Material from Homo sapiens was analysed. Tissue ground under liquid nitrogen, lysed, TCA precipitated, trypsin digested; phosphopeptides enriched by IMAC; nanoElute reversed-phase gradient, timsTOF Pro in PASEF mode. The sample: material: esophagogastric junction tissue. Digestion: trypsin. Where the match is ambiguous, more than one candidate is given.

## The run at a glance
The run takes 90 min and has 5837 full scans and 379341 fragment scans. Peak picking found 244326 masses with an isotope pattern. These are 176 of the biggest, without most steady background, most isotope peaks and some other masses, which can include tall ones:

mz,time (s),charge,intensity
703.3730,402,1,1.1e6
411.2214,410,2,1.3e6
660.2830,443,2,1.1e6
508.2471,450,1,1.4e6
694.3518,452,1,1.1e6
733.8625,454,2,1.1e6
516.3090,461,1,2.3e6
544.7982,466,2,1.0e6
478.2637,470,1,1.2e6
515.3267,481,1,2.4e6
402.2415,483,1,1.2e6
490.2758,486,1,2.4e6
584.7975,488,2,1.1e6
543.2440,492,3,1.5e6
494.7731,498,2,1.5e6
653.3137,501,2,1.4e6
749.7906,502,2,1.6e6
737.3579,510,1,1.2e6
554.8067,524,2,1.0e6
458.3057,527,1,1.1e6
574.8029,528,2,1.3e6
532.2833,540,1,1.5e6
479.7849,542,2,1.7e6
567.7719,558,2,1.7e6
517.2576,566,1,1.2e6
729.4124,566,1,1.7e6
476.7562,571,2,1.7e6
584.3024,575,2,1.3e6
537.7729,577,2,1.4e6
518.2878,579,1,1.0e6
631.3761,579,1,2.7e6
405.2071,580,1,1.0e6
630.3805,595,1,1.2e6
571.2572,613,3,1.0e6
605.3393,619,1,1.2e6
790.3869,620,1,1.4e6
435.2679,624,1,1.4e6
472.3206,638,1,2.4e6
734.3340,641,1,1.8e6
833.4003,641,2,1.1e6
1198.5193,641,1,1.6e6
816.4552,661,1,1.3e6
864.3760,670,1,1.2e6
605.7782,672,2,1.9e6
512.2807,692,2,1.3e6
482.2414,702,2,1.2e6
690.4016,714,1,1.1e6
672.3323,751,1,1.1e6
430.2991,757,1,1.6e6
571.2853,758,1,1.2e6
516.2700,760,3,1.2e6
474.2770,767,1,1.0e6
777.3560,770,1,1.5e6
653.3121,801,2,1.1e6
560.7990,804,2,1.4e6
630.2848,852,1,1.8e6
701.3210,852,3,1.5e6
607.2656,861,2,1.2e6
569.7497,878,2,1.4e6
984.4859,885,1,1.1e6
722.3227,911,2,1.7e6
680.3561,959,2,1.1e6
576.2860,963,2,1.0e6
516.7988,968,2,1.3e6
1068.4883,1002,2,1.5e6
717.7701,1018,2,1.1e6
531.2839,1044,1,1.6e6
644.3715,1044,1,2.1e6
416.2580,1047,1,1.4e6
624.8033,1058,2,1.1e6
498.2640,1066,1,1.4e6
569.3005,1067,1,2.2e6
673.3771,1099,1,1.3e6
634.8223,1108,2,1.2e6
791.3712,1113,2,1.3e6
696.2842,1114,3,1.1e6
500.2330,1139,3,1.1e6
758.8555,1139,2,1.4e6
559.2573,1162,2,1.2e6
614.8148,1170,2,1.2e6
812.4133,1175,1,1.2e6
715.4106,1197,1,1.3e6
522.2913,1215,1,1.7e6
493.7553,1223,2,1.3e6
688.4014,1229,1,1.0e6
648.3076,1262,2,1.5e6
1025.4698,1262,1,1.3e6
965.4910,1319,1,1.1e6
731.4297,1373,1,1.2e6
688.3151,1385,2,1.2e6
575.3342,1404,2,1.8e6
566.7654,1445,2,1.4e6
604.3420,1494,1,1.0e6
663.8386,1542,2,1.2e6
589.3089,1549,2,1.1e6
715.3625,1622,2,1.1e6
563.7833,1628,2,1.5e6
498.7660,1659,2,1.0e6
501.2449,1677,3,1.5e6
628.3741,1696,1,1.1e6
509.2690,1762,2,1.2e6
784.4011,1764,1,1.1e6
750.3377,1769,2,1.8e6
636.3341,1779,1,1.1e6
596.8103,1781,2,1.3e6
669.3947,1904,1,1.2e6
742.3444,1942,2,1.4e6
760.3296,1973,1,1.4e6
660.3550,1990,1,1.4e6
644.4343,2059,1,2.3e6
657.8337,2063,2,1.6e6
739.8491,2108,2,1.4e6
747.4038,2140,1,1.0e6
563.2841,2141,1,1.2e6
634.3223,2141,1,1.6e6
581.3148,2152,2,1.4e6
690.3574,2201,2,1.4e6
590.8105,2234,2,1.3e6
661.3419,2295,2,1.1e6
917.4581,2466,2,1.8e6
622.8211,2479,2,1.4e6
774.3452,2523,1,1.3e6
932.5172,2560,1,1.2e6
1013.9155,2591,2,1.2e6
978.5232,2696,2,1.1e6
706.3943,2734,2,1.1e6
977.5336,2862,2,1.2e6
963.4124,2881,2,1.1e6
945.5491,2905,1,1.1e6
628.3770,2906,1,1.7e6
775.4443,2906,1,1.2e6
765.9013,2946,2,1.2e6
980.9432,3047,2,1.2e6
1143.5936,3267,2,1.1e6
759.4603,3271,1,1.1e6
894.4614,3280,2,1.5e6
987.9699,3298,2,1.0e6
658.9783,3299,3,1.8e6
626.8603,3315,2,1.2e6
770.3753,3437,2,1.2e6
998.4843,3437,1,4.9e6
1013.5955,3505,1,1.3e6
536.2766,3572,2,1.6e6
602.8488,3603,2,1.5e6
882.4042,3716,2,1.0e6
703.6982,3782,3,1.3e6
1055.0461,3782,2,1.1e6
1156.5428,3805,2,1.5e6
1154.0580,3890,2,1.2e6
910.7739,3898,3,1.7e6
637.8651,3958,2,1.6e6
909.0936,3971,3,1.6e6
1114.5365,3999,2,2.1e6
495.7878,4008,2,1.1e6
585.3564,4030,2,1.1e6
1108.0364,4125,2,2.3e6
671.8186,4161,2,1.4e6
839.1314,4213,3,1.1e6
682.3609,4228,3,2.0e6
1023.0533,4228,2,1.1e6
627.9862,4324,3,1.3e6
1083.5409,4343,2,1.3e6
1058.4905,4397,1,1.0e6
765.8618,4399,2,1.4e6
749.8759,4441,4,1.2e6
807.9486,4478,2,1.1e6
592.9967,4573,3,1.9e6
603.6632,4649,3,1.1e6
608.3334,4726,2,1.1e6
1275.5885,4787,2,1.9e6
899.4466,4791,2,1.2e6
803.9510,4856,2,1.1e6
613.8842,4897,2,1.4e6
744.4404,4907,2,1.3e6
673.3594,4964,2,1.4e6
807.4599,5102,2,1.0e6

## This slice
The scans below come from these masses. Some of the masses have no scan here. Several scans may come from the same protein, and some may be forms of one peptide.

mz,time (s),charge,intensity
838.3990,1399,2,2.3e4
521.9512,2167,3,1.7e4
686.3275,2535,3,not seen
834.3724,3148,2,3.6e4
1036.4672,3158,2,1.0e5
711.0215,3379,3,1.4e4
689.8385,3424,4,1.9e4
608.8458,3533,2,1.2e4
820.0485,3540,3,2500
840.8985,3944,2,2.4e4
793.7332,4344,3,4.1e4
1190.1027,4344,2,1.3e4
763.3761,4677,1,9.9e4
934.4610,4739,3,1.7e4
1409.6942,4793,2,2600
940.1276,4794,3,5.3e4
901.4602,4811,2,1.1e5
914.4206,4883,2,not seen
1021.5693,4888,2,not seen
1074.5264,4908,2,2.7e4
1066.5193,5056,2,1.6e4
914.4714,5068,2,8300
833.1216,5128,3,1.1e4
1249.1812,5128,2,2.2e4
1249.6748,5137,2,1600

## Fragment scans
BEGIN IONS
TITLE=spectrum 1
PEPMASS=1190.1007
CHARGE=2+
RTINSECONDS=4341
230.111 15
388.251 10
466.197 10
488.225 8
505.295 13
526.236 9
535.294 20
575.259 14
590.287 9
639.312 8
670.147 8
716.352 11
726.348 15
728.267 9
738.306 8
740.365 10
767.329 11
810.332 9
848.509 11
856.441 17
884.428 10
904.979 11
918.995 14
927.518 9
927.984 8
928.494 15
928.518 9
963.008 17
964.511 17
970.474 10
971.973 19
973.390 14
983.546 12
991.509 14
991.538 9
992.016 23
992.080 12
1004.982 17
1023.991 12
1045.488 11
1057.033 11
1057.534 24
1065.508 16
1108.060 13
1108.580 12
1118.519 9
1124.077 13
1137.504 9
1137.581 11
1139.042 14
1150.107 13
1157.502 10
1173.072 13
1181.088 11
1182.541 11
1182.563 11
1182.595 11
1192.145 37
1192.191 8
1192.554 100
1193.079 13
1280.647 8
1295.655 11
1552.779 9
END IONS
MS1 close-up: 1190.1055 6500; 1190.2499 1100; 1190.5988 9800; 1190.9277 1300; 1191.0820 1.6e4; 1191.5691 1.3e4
Sequence: LGQHVPTLHPTSEELTIAGMTF (prob. 0.90)
Peak identities: 526.236 = y5 | 535.294 = b5 | 639.312 = y6 | 740.365 = y7 | 918.995 = b17-NH3++ | 963.008 = b18++ | 983.546 = b9 | 991.509 = b19++ | 992.016 = b19++ iso1 | 1057.033 = b20++ | 1057.534 = b20++ iso1 | 1181.088 = prec-H2O++

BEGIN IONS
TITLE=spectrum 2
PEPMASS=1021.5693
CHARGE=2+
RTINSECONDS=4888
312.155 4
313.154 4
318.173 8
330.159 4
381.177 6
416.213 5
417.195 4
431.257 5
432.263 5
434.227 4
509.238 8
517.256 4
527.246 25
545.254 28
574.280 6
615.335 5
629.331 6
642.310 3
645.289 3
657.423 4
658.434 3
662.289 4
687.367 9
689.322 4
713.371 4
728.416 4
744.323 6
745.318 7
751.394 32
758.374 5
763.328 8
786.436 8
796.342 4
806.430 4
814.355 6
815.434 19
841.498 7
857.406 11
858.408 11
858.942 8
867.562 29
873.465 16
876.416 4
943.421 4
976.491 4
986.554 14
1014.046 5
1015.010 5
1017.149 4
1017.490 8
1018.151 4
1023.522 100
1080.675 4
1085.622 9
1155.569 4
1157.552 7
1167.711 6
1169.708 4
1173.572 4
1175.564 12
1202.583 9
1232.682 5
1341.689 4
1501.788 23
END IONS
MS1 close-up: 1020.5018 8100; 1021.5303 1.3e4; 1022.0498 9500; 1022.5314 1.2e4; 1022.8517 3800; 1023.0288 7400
Sequence: ALMTDETISNVPILILGNK (prob. 0.90)
Peak identities: 318.173 = y3 | 431.257 = y4 | 657.423 = y6 | 744.323 = b7-H2O | 857.406 = b8-H2O | 858.408 = b8-H2O iso1 | 867.562 = y8 | 1080.675 = y10 | 1157.552 = b11-H2O | 1167.711 = y11 | 1175.564 = b11

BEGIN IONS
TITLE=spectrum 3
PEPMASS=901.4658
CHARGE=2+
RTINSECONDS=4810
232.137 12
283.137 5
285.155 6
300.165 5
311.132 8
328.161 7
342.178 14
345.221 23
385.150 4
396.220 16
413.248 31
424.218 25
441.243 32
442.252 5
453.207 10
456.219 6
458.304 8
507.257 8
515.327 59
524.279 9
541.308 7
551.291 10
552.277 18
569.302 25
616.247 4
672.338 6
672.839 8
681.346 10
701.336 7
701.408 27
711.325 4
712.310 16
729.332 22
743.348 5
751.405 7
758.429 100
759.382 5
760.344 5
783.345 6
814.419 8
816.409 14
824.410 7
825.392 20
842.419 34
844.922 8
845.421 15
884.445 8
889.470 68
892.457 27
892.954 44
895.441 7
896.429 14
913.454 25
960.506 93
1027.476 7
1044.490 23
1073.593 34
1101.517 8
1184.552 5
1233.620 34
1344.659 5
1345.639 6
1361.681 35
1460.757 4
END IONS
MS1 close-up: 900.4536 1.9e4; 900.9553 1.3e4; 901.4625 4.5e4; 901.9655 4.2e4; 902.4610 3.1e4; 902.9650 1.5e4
Sequence: LGNGVQC[+57.0215]LAMGWGLLGR (prob. 0.99)
Peak identities: 232.137 = y2 | 285.155 = b3 | 328.161 = GNGV internal | 342.178 = b4 | 345.221 = y3 | 413.248 = a5 | 424.218 = b5-NH3 | 441.243 = b5 | 458.304 = y4 | 515.327 = y5 | 541.308 = a6 | 551.291 = b6-H2O | 552.277 = b6-NH3 | 569.302 = b6 | 672.839 = y12-NH3++ | 681.346 = y12++ | 701.336 = a7 | 701.408 = y6 | 711.325 = b7-H2O | 712.310 = b7-NH3 | 729.332 = b7 | 758.429 = y7 | 759.382 = y14++ | 814.419 = a8 | 816.409 = y15++ | 824.410 = b8-H2O | 825.392 = b8-NH3 | 842.419 = b8 | 844.922 = y16++ | 845.421 = y16++ iso1 | 889.470 = y8 | 892.457 = prec-H2O++ | 892.954 = prec-NH3++ | 895.441 = b9-H2O | 896.429 = b9-NH3 | 913.454 = b9 | 960.506 = y9 | 1027.476 = b10-NH3 | 1044.490 = b10 | 1073.593 = y10 | 1101.517 = b11 | 1233.620 = y11 | 1344.659 = y12-NH3 | 1361.681 = y12 | 1460.757 = y13

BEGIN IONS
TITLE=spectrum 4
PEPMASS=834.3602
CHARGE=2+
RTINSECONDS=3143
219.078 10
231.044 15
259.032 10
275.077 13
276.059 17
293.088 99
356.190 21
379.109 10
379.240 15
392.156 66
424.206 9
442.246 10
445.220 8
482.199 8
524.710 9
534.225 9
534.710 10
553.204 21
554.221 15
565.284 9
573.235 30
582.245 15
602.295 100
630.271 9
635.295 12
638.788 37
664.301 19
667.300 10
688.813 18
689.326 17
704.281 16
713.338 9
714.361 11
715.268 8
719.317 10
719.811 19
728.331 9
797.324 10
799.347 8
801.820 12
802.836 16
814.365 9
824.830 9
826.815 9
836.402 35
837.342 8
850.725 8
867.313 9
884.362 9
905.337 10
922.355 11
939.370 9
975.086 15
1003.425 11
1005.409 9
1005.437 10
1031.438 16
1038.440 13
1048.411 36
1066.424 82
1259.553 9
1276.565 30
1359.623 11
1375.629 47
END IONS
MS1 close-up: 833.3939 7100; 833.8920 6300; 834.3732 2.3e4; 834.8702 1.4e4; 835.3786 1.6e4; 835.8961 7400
Sequence: QAGVC[+57.0215]FGDSGSPLVC[+57.0215]N (prob. 0.90)
Peak identities: 275.077 = y2-H2O | 293.088 = y2 | 356.190 = b4 | 392.156 = y3 | 602.295 = y5 | 689.326 = y6 | 728.331 = y7-H2O | 905.337 = b9-NH3 | 922.355 = b9 | 1005.437 = y10 | 1048.411 = b11-H2O | 1066.424 = b11 | 1259.553 = b13-NH3 | 1276.565 = b13 | 1375.629 = b14

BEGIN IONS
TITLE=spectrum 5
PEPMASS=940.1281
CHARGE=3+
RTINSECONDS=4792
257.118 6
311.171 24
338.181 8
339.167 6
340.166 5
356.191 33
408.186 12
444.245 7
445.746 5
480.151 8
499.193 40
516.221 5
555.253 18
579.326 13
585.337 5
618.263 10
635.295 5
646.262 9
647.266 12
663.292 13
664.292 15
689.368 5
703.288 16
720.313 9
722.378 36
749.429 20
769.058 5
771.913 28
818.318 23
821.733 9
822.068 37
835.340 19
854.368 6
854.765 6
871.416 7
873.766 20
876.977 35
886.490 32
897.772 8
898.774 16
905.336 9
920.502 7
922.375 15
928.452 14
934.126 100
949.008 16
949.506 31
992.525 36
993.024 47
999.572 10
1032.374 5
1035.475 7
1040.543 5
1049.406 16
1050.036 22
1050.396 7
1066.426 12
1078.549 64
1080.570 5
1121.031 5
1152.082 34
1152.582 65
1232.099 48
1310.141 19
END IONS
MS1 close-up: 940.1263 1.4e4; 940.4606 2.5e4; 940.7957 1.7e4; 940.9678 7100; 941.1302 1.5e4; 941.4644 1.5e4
Compared with scan 4, the neutral mass is about 1150.66 Da heavier. The peaks in common include scan 4's b4, b9 and b11.
Sequence: QAGVC[+57.0215]FGDSGSPLVC[+57.0215]NGLIHGIASFVR (prob. 0.99)
Peak identities: 338.181 = b4-H2O | 339.167 = b4-NH3 | 356.191 = b4 | 480.151 = C[+57.0215]FGD internal | 499.193 = b5-NH3 | 516.221 = b5 | 579.326 = y5 | 585.337 = y11++ | 635.295 = a6 | 646.262 = b6-NH3 | 663.292 = b6 | 703.288 = b7-NH3 | 720.313 = b7 | 722.378 = y13++ | 749.429 = y7 | 771.913 = y14++ | 818.318 = b8-NH3 | 835.340 = b8 | 873.766 = y25+++ | 876.977 = y16++ | 886.490 = y8 | 905.336 = b9-NH3 | 920.502 = y17++ | 922.375 = b9 | 934.126 = prec-H2O+++ | 949.008 = y18++ | 949.506 = y18++ iso1 | 992.525 = y19++ | 993.024 = y19++ iso1 | 999.572 = y9 | 1035.475 = b20++ | 1049.406 = b11-NH3 | 1050.036 = y20++ | 1066.426 = b11 | 1078.549 = y21++ | 1152.082 = y22++ | 1152.582 = y22++ iso1 | 1232.099 = y23++ | 1310.141 = y25++

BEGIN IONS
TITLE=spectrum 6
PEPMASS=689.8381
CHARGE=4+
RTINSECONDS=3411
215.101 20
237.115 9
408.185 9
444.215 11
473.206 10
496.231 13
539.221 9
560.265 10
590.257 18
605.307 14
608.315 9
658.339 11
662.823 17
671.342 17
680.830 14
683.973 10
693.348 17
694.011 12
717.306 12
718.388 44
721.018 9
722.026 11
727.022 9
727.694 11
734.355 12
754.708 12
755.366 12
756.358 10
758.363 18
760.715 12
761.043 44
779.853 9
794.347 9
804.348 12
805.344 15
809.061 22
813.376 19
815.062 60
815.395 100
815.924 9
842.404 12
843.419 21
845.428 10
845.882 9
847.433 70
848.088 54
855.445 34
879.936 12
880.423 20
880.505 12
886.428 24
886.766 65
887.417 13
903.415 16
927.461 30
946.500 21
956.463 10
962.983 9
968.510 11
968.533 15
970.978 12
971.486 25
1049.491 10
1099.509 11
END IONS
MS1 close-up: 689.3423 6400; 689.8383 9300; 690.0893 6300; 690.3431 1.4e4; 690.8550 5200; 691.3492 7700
Sequence: VDVYTTHSPAGTSVQNMLHWSQAVK (prob. 0.99)
Peak identities: 215.101 = b2 | 496.231 = NMLH internal | 560.265 = b5-H2O | 662.823 = y11-NH3++ | 671.342 = y11++ | 693.348 = y19+++ | 718.388 = y6 | 727.022 = y20+++ | 760.715 = y21+++ | 815.062 = y22+++ | 815.395 = y22+++ iso1 | 843.419 = y15++ | 848.088 = y23+++ | 855.445 = y7 | 886.428 = y24+++ | 886.766 = y24+++ iso1 | 903.415 = b8 | 927.461 = y17++ | 968.533 = y8 | 970.978 = y18++ | 971.486 = y18++ iso1

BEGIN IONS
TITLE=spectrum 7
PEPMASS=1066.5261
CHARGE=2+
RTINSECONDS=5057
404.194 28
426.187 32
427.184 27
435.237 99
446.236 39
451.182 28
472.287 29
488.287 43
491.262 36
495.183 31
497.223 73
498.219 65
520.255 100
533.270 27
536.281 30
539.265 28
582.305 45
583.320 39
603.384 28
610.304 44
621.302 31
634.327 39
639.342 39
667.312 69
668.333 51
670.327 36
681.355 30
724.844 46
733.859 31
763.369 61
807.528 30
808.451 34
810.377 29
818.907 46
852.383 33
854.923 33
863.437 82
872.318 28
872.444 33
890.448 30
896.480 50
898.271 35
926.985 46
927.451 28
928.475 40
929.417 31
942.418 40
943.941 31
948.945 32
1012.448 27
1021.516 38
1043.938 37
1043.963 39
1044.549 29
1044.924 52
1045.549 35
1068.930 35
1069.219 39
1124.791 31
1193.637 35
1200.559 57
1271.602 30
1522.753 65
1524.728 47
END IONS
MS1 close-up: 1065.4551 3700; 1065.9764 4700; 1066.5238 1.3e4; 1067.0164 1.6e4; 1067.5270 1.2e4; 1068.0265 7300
Sequence: MFFALGPVASVAFC[+57.0215]TSPMAK (prob. 0.99)
Peak identities: 426.187 = b3 | 446.236 = y4 | 497.223 = b4 | 533.270 = y5 | 582.305 = a5 | 610.304 = b5 | 634.327 = y6 | 724.844 = y14-NH3++ | 863.437 = b8 | 927.451 = y18++ | 1012.448 = y9 | 1021.516 = b10 | 1522.753 = y15

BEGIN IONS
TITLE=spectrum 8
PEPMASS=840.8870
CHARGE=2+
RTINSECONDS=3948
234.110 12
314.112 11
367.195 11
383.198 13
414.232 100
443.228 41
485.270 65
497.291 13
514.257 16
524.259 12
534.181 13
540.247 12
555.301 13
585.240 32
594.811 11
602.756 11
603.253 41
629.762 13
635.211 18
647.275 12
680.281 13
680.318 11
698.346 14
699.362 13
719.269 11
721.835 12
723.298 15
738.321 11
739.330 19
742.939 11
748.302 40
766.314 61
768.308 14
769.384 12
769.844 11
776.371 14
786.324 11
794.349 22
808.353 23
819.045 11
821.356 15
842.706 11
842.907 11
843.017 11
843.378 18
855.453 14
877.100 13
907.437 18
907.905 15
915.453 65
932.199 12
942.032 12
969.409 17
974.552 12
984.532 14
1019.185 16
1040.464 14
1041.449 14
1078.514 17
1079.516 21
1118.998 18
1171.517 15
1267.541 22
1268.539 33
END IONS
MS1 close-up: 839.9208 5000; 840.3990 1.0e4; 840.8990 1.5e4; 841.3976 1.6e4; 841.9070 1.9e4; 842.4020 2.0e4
Sequence: GGC[+57.0215]ASGLYPDAFAPVAQ (prob. 0.85)
Peak identities: 414.232 = y4 | 485.270 = y5 | 585.240 = b7-H2O | 603.253 = b7 | 738.321 = a8 | 748.302 = b8-H2O | 766.314 = b8 | 915.453 = y9 | 1078.514 = y10 | 1079.516 = y10 iso1 | 1267.541 = b13 | 1268.539 = b13 iso1

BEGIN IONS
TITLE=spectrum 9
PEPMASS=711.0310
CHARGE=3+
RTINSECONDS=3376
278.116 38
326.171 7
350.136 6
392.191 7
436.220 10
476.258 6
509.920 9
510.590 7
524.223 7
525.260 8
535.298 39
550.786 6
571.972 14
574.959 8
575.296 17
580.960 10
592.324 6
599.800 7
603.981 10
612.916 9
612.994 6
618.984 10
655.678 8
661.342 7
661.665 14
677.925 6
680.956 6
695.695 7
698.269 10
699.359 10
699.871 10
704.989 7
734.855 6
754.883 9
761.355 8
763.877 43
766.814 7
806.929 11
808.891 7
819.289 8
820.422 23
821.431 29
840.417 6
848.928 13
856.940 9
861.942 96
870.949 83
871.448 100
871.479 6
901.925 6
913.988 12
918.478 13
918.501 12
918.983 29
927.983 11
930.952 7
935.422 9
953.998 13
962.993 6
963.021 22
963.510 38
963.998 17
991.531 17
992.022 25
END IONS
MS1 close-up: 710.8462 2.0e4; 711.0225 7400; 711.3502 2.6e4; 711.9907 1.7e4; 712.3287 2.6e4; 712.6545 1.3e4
Against scan 1, this peptide measures about 248.12 Da lighter. Shared peaks include scan 1's b5, b18++ and b19++. Moved by the same mass: that scan's y5 to 278.116 (y3 here).
Sequence: LGQHVPTLHPTSEELTIAGM (prob. 0.90)
Peak identities: 278.116 = y3 | 535.298 = b5 | 699.359 = b13++ | 754.883 = b14-H2O++ | 763.877 = b14++ | 820.422 = b15++ | 861.942 = b16-H2O++ | 870.949 = b16++ | 871.448 = b16++ iso1 | 918.478 = b17-H2O++ | 918.983 = b17-NH3++ | 953.998 = b18-H2O++ | 963.021 = b18++ | 991.531 = b19++

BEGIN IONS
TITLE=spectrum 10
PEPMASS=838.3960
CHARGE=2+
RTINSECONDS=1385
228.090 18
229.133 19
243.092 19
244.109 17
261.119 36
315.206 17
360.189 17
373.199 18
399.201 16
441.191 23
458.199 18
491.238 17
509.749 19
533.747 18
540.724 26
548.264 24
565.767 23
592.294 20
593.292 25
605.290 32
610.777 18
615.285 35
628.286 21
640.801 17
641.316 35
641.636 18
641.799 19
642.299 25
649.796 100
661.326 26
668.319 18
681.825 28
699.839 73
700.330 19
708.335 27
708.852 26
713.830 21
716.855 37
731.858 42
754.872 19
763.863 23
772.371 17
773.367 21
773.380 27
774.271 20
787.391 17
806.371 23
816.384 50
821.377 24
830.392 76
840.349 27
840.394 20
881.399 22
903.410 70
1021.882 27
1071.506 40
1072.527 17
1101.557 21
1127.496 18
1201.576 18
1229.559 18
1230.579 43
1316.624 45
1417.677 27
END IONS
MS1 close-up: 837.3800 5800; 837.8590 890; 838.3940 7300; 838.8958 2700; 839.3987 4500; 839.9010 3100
Sequence: VDVYTTHSPAGTSVQN (prob. 0.99)
Peak identities: 261.119 = y2 | 360.189 = y3 | 548.264 = y5 | 605.290 = y6 | 615.285 = b12++ | 649.796 = b13-H2O++ | 661.326 = b6-H2O | 681.825 = y13++ | 708.335 = b14++ | 763.863 = b15-NH3++ | 772.371 = b15++ | 773.380 = y8 | 816.384 = b7 | 903.410 = b8 | 1071.506 = b10 | 1201.576 = a12 | 1229.559 = b12 | 1316.624 = b13

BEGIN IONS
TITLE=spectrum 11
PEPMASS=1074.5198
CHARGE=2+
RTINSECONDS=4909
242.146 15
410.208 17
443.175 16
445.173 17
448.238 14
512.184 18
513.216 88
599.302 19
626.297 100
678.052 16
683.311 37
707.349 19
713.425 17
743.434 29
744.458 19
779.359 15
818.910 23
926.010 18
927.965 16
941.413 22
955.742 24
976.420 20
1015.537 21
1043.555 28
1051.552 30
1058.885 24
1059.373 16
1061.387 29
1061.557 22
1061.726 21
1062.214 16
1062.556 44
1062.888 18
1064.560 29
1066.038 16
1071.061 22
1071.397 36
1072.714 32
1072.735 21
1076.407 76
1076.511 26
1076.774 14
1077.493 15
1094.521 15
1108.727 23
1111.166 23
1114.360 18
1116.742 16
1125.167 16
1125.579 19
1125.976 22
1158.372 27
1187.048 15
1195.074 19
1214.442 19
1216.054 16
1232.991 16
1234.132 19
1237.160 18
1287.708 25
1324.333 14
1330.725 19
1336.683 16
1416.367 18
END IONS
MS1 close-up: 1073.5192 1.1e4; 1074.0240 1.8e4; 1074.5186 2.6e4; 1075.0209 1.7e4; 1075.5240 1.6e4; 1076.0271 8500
Sequence: M[+15.9949]FFALGPVASVAFC[+57.0215]TSPMAK (prob. 0.60)
Peak identities: 513.216 = b4 | 626.297 = b5 | 683.311 = b6 | 941.413 = y8 | 1094.521 = y10-NH3 | 1336.683 = b13-H2O

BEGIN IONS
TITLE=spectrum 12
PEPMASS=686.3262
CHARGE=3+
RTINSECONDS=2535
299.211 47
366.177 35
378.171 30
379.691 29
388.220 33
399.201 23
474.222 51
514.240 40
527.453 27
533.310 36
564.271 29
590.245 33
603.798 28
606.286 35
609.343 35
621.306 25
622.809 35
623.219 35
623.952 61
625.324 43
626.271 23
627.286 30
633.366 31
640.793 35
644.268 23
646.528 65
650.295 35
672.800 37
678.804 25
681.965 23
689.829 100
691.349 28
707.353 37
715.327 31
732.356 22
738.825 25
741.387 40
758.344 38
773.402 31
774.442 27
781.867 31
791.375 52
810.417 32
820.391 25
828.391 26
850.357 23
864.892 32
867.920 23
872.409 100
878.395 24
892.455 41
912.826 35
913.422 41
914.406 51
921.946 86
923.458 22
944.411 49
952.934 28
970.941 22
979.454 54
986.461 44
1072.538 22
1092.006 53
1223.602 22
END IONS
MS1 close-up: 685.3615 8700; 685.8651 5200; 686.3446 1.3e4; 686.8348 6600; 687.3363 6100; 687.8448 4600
Sequence: VDVYTTHSPAGTSVQNMLH (prob. 0.85)
Peak identities: 514.240 = y4 | 606.286 = b12-H2O++ | 621.306 = y12++ | 689.829 = y13++ | 781.867 = y15-H2O++ | 820.391 = b16-H2O++ | 828.391 = y7 | 872.409 = y16++ | 913.422 = y17-NH3++ | 921.946 = y17++ | 970.941 = y18-NH3++ | 979.454 = y18++ | 986.461 = y9 | 1223.602 = y12-H2O

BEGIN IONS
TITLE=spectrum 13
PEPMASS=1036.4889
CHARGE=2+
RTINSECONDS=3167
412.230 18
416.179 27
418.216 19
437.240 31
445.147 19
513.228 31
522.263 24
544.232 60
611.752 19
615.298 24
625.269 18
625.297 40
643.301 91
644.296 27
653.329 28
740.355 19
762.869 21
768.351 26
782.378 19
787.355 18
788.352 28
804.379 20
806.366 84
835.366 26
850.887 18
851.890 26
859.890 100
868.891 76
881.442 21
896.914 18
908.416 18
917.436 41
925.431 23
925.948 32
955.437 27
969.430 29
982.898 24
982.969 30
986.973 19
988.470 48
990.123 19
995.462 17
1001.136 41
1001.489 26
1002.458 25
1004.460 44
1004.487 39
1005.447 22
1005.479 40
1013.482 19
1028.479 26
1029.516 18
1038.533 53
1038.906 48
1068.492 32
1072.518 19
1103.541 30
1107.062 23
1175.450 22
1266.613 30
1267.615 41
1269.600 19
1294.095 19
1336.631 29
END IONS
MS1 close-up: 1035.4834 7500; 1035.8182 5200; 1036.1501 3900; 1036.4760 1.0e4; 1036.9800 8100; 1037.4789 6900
Sequence: TGQEQVYYVGHSQGTTIGF (prob. 0.99)
Peak identities: 416.179 = b4 | 437.240 = y4 | 544.232 = b5 | 625.297 = b6-H2O | 643.301 = b6 | 788.352 = b7-H2O | 806.366 = b7 | 859.890 = b16-H2O++ | 868.891 = b16++ | 925.431 = b17++ | 969.430 = b8 | 1004.487 = y10 | 1068.492 = b9 | 1103.541 = y11 | 1266.613 = y12 | 1267.615 = y12 iso1

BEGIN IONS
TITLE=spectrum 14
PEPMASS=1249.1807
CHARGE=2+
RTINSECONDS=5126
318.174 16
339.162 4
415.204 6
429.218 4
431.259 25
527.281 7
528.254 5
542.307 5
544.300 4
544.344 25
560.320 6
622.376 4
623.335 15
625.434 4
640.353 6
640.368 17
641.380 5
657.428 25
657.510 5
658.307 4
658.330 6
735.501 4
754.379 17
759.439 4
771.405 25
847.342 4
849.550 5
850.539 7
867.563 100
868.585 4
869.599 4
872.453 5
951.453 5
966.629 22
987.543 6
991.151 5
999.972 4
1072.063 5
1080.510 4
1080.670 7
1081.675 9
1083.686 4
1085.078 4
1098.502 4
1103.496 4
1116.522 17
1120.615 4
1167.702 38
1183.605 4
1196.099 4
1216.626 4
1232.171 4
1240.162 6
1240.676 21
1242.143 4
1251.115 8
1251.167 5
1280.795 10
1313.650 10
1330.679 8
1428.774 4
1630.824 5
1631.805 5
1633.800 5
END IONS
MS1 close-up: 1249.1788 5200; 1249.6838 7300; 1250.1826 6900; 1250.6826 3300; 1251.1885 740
Relative to scan 2, this peptide measures about 455.22 Da heavier. The peaks in common include that scan's y3, y4, y6, y8, y10 and y11.
Sequence: VELNALMTDETISNVPILILGNK (prob. 0.99)
Peak identities: 318.174 = y3 | 431.259 = y4 | 527.281 = b5 | 544.344 = y5 | 623.335 = b6-NH3 | 640.368 = b6 | 657.428 = y6 | 754.379 = b7-NH3 | 771.405 = b7 | 850.539 = y8-NH3 | 867.563 = y8 | 872.453 = b8 | 966.629 = y9 | 1080.670 = y10 | 1081.675 = y10 iso1 | 1098.502 = b10-H2O | 1116.522 = b10 | 1167.702 = y11 | 1240.162 = prec-H2O++ | 1240.676 = prec-NH3++ | 1280.795 = y12 | 1313.650 = b12-NH3 | 1330.679 = b12 | 1630.824 = b15

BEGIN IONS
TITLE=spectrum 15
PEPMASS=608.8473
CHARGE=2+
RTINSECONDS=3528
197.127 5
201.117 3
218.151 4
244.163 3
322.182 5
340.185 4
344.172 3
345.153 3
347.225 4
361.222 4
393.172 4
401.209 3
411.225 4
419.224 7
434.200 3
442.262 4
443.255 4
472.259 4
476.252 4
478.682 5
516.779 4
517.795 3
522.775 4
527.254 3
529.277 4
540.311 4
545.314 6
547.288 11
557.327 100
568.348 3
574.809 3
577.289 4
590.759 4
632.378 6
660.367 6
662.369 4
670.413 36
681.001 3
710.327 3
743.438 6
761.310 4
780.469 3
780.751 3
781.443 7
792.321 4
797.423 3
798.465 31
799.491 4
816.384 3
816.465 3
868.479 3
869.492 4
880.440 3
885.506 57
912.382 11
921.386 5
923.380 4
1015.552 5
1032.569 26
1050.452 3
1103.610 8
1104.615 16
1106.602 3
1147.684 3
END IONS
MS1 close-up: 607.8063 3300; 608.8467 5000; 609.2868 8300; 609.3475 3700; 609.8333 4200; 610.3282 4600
Sequence: IAFSQIPELAK (prob. 0.99)
Peak identities: 218.151 = y2 | 340.185 = IPE internal | 411.225 = PELA internal | 419.224 = b4 | 434.200 = AFSQ internal | 442.262 = y4-H2O | 443.255 = y8++ | 476.252 = FSQI internal | 529.277 = b5-H2O | 547.288 = b5 | 557.327 = y5 | 632.378 = a6 | 660.367 = b6 | 670.413 = y6 | 780.469 = y7-H2O | 781.443 = y7-NH3 | 798.465 = y7 | 868.479 = y8-NH3 | 885.506 = y8 | 1015.552 = y9-NH3 | 1032.569 = y9 | 1103.610 = y10

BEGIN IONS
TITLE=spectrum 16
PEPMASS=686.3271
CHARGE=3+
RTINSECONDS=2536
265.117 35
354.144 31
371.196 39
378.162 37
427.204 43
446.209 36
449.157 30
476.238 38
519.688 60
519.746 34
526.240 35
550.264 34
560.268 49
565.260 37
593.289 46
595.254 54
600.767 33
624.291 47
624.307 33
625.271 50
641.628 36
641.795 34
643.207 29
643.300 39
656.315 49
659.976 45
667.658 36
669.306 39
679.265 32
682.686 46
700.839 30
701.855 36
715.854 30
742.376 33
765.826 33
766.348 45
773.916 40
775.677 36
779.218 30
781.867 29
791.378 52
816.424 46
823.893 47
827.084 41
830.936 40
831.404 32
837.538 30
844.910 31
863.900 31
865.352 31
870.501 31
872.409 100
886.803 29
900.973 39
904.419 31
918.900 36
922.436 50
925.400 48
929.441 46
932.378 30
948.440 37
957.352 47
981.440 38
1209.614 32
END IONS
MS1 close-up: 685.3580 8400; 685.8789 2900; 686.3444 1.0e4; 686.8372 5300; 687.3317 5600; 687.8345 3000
Sequence: VDVYTTHSPAGTSVQNMLH (prob. 0.55)
Peak identities: 371.196 = y6++ | 560.268 = b5-H2O | 625.271 = y5-NH3 | 781.867 = y15-H2O++ | 863.900 = y16-NH3++ | 872.409 = y16++ | 929.441 = y8

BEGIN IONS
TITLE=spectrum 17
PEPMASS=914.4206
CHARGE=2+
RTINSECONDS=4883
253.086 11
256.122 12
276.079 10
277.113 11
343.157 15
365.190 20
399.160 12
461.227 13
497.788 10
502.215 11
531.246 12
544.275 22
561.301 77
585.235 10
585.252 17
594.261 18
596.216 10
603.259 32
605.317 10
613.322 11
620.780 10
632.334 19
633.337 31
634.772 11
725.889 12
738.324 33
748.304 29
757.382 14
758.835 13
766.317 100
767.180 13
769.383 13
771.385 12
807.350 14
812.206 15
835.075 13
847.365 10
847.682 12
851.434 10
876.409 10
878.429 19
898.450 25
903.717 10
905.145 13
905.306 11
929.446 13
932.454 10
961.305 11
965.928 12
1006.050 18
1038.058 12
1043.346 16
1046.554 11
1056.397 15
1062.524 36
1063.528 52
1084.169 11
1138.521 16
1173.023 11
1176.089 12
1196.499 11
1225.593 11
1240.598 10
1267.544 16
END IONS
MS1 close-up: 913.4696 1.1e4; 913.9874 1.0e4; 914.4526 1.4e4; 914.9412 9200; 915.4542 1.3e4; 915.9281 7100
Against scan 8, this peptide measures about 147.07 Da heavier. Recurring here: scan 8's b7, b8 and b13. Shifted by that mass: scan 8's y4 to 561.301 (y5 here), y5 to 632.334 (y6 here), y9 to 1062.524 (y10 here), y10 to 1225.593 (y11 here).
Sequence: GGC[+57.0215]ASGLYPDAFAPVAQF (prob. 0.60)
Peak identities: 544.275 = y5-NH3 | 561.301 = y5 | 585.252 = b7-H2O | 603.259 = b7 | 632.334 = y6 | 738.324 = a8 | 748.304 = b8-H2O | 766.317 = b8 | 1062.524 = y10 | 1196.499 = b12 | 1225.593 = y11 | 1267.544 = b13

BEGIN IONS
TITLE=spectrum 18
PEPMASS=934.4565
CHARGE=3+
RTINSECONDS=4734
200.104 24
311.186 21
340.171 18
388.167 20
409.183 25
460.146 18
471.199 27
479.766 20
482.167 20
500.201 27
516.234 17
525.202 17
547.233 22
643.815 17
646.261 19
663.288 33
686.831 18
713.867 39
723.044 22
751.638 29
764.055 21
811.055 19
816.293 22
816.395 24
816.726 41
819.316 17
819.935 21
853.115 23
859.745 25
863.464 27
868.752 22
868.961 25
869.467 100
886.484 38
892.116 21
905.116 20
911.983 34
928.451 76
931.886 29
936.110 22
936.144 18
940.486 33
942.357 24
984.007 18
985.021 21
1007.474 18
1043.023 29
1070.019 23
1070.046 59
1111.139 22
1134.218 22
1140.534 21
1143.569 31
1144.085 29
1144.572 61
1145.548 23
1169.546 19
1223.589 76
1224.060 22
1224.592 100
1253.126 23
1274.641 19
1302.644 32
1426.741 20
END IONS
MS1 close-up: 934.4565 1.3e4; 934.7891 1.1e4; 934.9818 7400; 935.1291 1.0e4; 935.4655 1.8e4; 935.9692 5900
Sequence: QAGVC[+57.0215]FGDSGSPLVC[+57.0215]N[-17.0265]GLIHGIASFVR (prob. 0.35)
Peak identities: 200.104 = b2 | 388.167 = AGVC[+57.0215] internal | 646.261 = b6-NH3 | 663.288 = b6 | 713.867 = y13++ | 819.935 = y15++ | 869.467 = y8-NH3 | 886.484 = y8 | 911.983 = y17++ | 928.451 = prec-H2O+++ | 940.486 = y18++ | 984.007 = y19++ | 1070.046 = y21++ | 1143.569 = y22++ | 1223.589 = y23++ | 1426.741 = y13

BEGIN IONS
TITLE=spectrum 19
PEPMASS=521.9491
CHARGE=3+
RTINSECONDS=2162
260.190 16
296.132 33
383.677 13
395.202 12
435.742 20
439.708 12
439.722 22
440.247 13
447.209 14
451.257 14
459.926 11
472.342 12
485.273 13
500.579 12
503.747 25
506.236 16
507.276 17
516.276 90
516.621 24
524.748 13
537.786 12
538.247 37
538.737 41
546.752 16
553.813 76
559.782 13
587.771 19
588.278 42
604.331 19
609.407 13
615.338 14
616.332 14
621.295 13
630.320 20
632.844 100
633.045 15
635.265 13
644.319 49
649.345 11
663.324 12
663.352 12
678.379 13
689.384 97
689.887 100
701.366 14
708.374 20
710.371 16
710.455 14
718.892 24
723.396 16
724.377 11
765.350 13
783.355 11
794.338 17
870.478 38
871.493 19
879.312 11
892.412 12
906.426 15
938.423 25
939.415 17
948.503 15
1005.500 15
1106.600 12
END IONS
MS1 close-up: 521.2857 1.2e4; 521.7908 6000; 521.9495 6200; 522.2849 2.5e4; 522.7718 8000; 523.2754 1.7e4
Sequence: WLGTHVC[+57.0215]THVILK (prob. 0.99)
Peak identities: 260.190 = y2 | 296.132 = GTH internal | 395.202 = GTHV internal | 435.742 = y7++ | 459.926 = y12+++ | 472.342 = y4 | 485.273 = y8++ | 516.276 = prec-NH3+++ | 546.752 = b9++ | 553.813 = y9++ | 604.331 = y10++ | 609.407 = y5 | 632.844 = y11++ | 689.384 = y12++ | 689.887 = y12++ iso1 | 710.455 = y6 | 870.478 = y7 | 1106.600 = y9

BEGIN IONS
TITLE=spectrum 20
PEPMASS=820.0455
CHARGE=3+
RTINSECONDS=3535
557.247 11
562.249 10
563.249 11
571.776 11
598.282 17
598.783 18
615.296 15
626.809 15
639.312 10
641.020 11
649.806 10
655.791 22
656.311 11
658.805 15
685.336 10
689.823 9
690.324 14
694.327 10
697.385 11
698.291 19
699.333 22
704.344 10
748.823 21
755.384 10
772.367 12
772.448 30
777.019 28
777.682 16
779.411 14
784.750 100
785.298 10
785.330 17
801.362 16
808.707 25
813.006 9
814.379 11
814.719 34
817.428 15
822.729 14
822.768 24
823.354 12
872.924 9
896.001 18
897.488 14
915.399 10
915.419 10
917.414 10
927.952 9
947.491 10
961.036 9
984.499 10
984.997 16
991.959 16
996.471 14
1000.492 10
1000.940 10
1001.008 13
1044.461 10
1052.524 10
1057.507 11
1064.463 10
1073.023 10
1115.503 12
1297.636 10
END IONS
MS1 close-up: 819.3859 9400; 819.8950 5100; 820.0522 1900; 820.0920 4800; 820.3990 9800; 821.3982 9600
Sequence: VDVYTTHSPAGTSVQNMLHWSQ (prob. 0.45)
Peak identities: 557.247 = y4 | 571.776 = y9++ | 615.296 = b12++ | 649.806 = b13-H2O++ | 658.805 = b13++ | 694.327 = y12++ | 699.333 = b14-H2O++ | 772.367 = b15++ | 801.362 = y6 | 814.379 = prec-NH3+++ | 915.419 = y7 | 1000.492 = b9 | 1064.463 = y19-NH3++

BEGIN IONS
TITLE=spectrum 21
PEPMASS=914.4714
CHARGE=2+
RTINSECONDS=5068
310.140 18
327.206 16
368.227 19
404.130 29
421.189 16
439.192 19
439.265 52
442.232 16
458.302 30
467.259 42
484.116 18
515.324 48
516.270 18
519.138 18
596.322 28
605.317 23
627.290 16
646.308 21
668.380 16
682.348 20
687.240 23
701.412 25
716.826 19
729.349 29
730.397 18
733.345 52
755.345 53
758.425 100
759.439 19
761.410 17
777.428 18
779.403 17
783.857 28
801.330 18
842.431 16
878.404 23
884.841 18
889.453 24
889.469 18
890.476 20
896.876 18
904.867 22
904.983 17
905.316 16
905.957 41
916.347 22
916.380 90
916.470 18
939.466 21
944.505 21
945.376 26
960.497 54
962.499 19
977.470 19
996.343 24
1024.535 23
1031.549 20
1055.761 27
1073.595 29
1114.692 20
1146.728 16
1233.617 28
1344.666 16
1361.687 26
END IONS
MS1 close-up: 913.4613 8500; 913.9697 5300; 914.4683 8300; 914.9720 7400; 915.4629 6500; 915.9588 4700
Compared with scan 3, this peptide measures about 26.01 Da heavier. Recurring here: scan 3's y5, y6, y7, y8, y9, y10, y11 and y12. Moved by the same mass: that scan's b5 to 467.259, b7 to 755.345, b9 to 939.466.
Sequence: [+26.0157]-LGNGVQC[+57.0215]LAMGWGLLGR (prob. 0.85)
Peak identities: 439.265 = a5 | 458.302 = y4 | 467.259 = b5 | 515.324 = y5 | 701.412 = y6 | 755.345 = b7 | 758.425 = y7 | 889.469 = y8 | 890.476 = y8 iso1 | 905.957 = prec-NH3++ | 939.466 = b9 | 960.497 = y9 | 1073.595 = y10 | 1233.617 = y11 | 1344.666 = y12-NH3 | 1361.687 = y12

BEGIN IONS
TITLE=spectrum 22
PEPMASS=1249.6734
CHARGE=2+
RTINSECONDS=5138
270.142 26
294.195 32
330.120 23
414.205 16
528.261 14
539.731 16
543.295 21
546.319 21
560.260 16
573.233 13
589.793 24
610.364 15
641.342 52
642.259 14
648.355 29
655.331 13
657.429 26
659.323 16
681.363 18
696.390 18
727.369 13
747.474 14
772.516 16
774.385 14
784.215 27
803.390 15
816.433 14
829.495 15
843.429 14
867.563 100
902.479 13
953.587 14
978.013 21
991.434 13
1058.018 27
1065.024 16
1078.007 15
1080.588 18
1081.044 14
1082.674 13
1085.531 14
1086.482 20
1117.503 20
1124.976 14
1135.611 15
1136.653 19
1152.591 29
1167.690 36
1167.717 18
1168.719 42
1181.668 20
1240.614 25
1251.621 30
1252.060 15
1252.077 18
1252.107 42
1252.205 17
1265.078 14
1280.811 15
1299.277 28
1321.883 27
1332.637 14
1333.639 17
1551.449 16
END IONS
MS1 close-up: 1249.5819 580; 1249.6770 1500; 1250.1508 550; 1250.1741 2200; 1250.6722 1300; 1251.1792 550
Compared with scan 14, the neutral mass is about 0.99 Da heavier. Shared peaks include scan 14's y6, y8, y11 and y12. Moved by the same mass: scan 14's b5 to 528.261, b6 to 641.342, b10 to 1117.503.
Sequence: VELN[+0.9840]ALMTDETISNVPILILGNK (prob. 0.60)
Peak identities: 528.261 = b5 | 641.342 = b6 | 657.429 = y6 | 867.563 = y8 | 1117.503 = b10 | 1135.611 = y21++ | 1167.717 = y11 | 1280.811 = y12

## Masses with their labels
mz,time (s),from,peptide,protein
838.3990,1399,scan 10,VDVYTTHSPAGTSVQN,LIPA
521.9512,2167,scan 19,WLGTHVC[+57.0215]THVILK,LIPA
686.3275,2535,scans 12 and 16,VDVYTTHSPAGTSVQNMLH,LIPA
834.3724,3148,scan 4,QAGVC[+57.0215]FGDSGSPLVC[+57.0215]N,ELANE
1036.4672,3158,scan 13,TGQEQVYYVGHSQGTTIGF,LIPA
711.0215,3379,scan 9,LGQHVPTLHPTSEELTIAGM,SAR1A (or a close relative)
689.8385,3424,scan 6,VDVYTTHSPAGTSVQNMLHWSQAVK,LIPA
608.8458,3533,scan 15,IAFSQIPELAK,LIPA
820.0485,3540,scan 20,VDVYTTHSPAGTSVQNMLHWSQ (only a guess),"LIPA, if the peptide is right"
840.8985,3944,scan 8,GGC[+57.0215]ASGLYPDAFAPVAQ,ELANE
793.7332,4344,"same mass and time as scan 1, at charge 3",LGQHVPTLHPTSEELTIAGMTF,SAR1A (or a close relative)
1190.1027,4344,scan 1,LGQHVPTLHPTSEELTIAGMTF,SAR1A (or a close relative)
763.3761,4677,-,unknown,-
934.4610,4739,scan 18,QAGVC[+57.0215]FGDSGSPLVC[+57.0215]N[-17.0265]GLIHGIASFVR (only a guess),"ELANE, if the peptide is right"
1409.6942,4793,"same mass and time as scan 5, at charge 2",QAGVC[+57.0215]FGDSGSPLVC[+57.0215]NGLIHGIASFVR,ELANE
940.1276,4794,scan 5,QAGVC[+57.0215]FGDSGSPLVC[+57.0215]NGLIHGIASFVR,ELANE
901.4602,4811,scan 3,LGNGVQC[+57.0215]LAMGWGLLGR,ELANE
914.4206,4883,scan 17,GGC[+57.0215]ASGLYPDAFAPVAQF (uncertain),"ELANE, if the peptide is right"
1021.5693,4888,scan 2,ALMTDETISNVPILILGNK,SAR1A
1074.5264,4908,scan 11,M[+15.9949]FFALGPVASVAFC[+57.0215]TSPMAK (uncertain),"LIPA, if the peptide is right"
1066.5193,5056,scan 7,MFFALGPVASVAFC[+57.0215]TSPMAK,LIPA
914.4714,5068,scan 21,[+26.0157]-LGNGVQC[+57.0215]LAMGWGLLGR,ELANE
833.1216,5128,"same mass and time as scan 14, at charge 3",VELNALMTDETISNVPILILGNK,SAR1A
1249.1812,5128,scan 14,VELNALMTDETISNVPILILGNK,SAR1A
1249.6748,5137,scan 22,VELN[+0.9840]ALMTDETISNVPILILGNK (uncertain),"SAR1A, if the peptide is right"

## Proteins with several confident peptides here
- Scans 1, 2, 9 and 14: 4 peptides of Small COPII coat GTPase SAR1A (SAR1A, Q9NR31). These scans cover residues 50-71 and 113-135 of its 198 residues. 2 of the peptides could also come from a close relative. Scan 22 may belong here too.
- Scans 3, 4, 5, 8 and 21: 4 peptides of Neutrophil elastase (ELANE, P08246). These scans cover residues 145-161 and 194-237 of its 267 residues. Scans 17 and 18 may belong here too.
- Scans 6, 7, 10, 12, 13, 15 and 19: 7 peptides of Lysosomal acid lipase/cholesteryl ester hydrolase (LIPA, P38571). These scans cover residues 163-192, 196-215, 242-254 and 277-301 of its 399 residues. Scans 11, 16 and 20 may belong here too.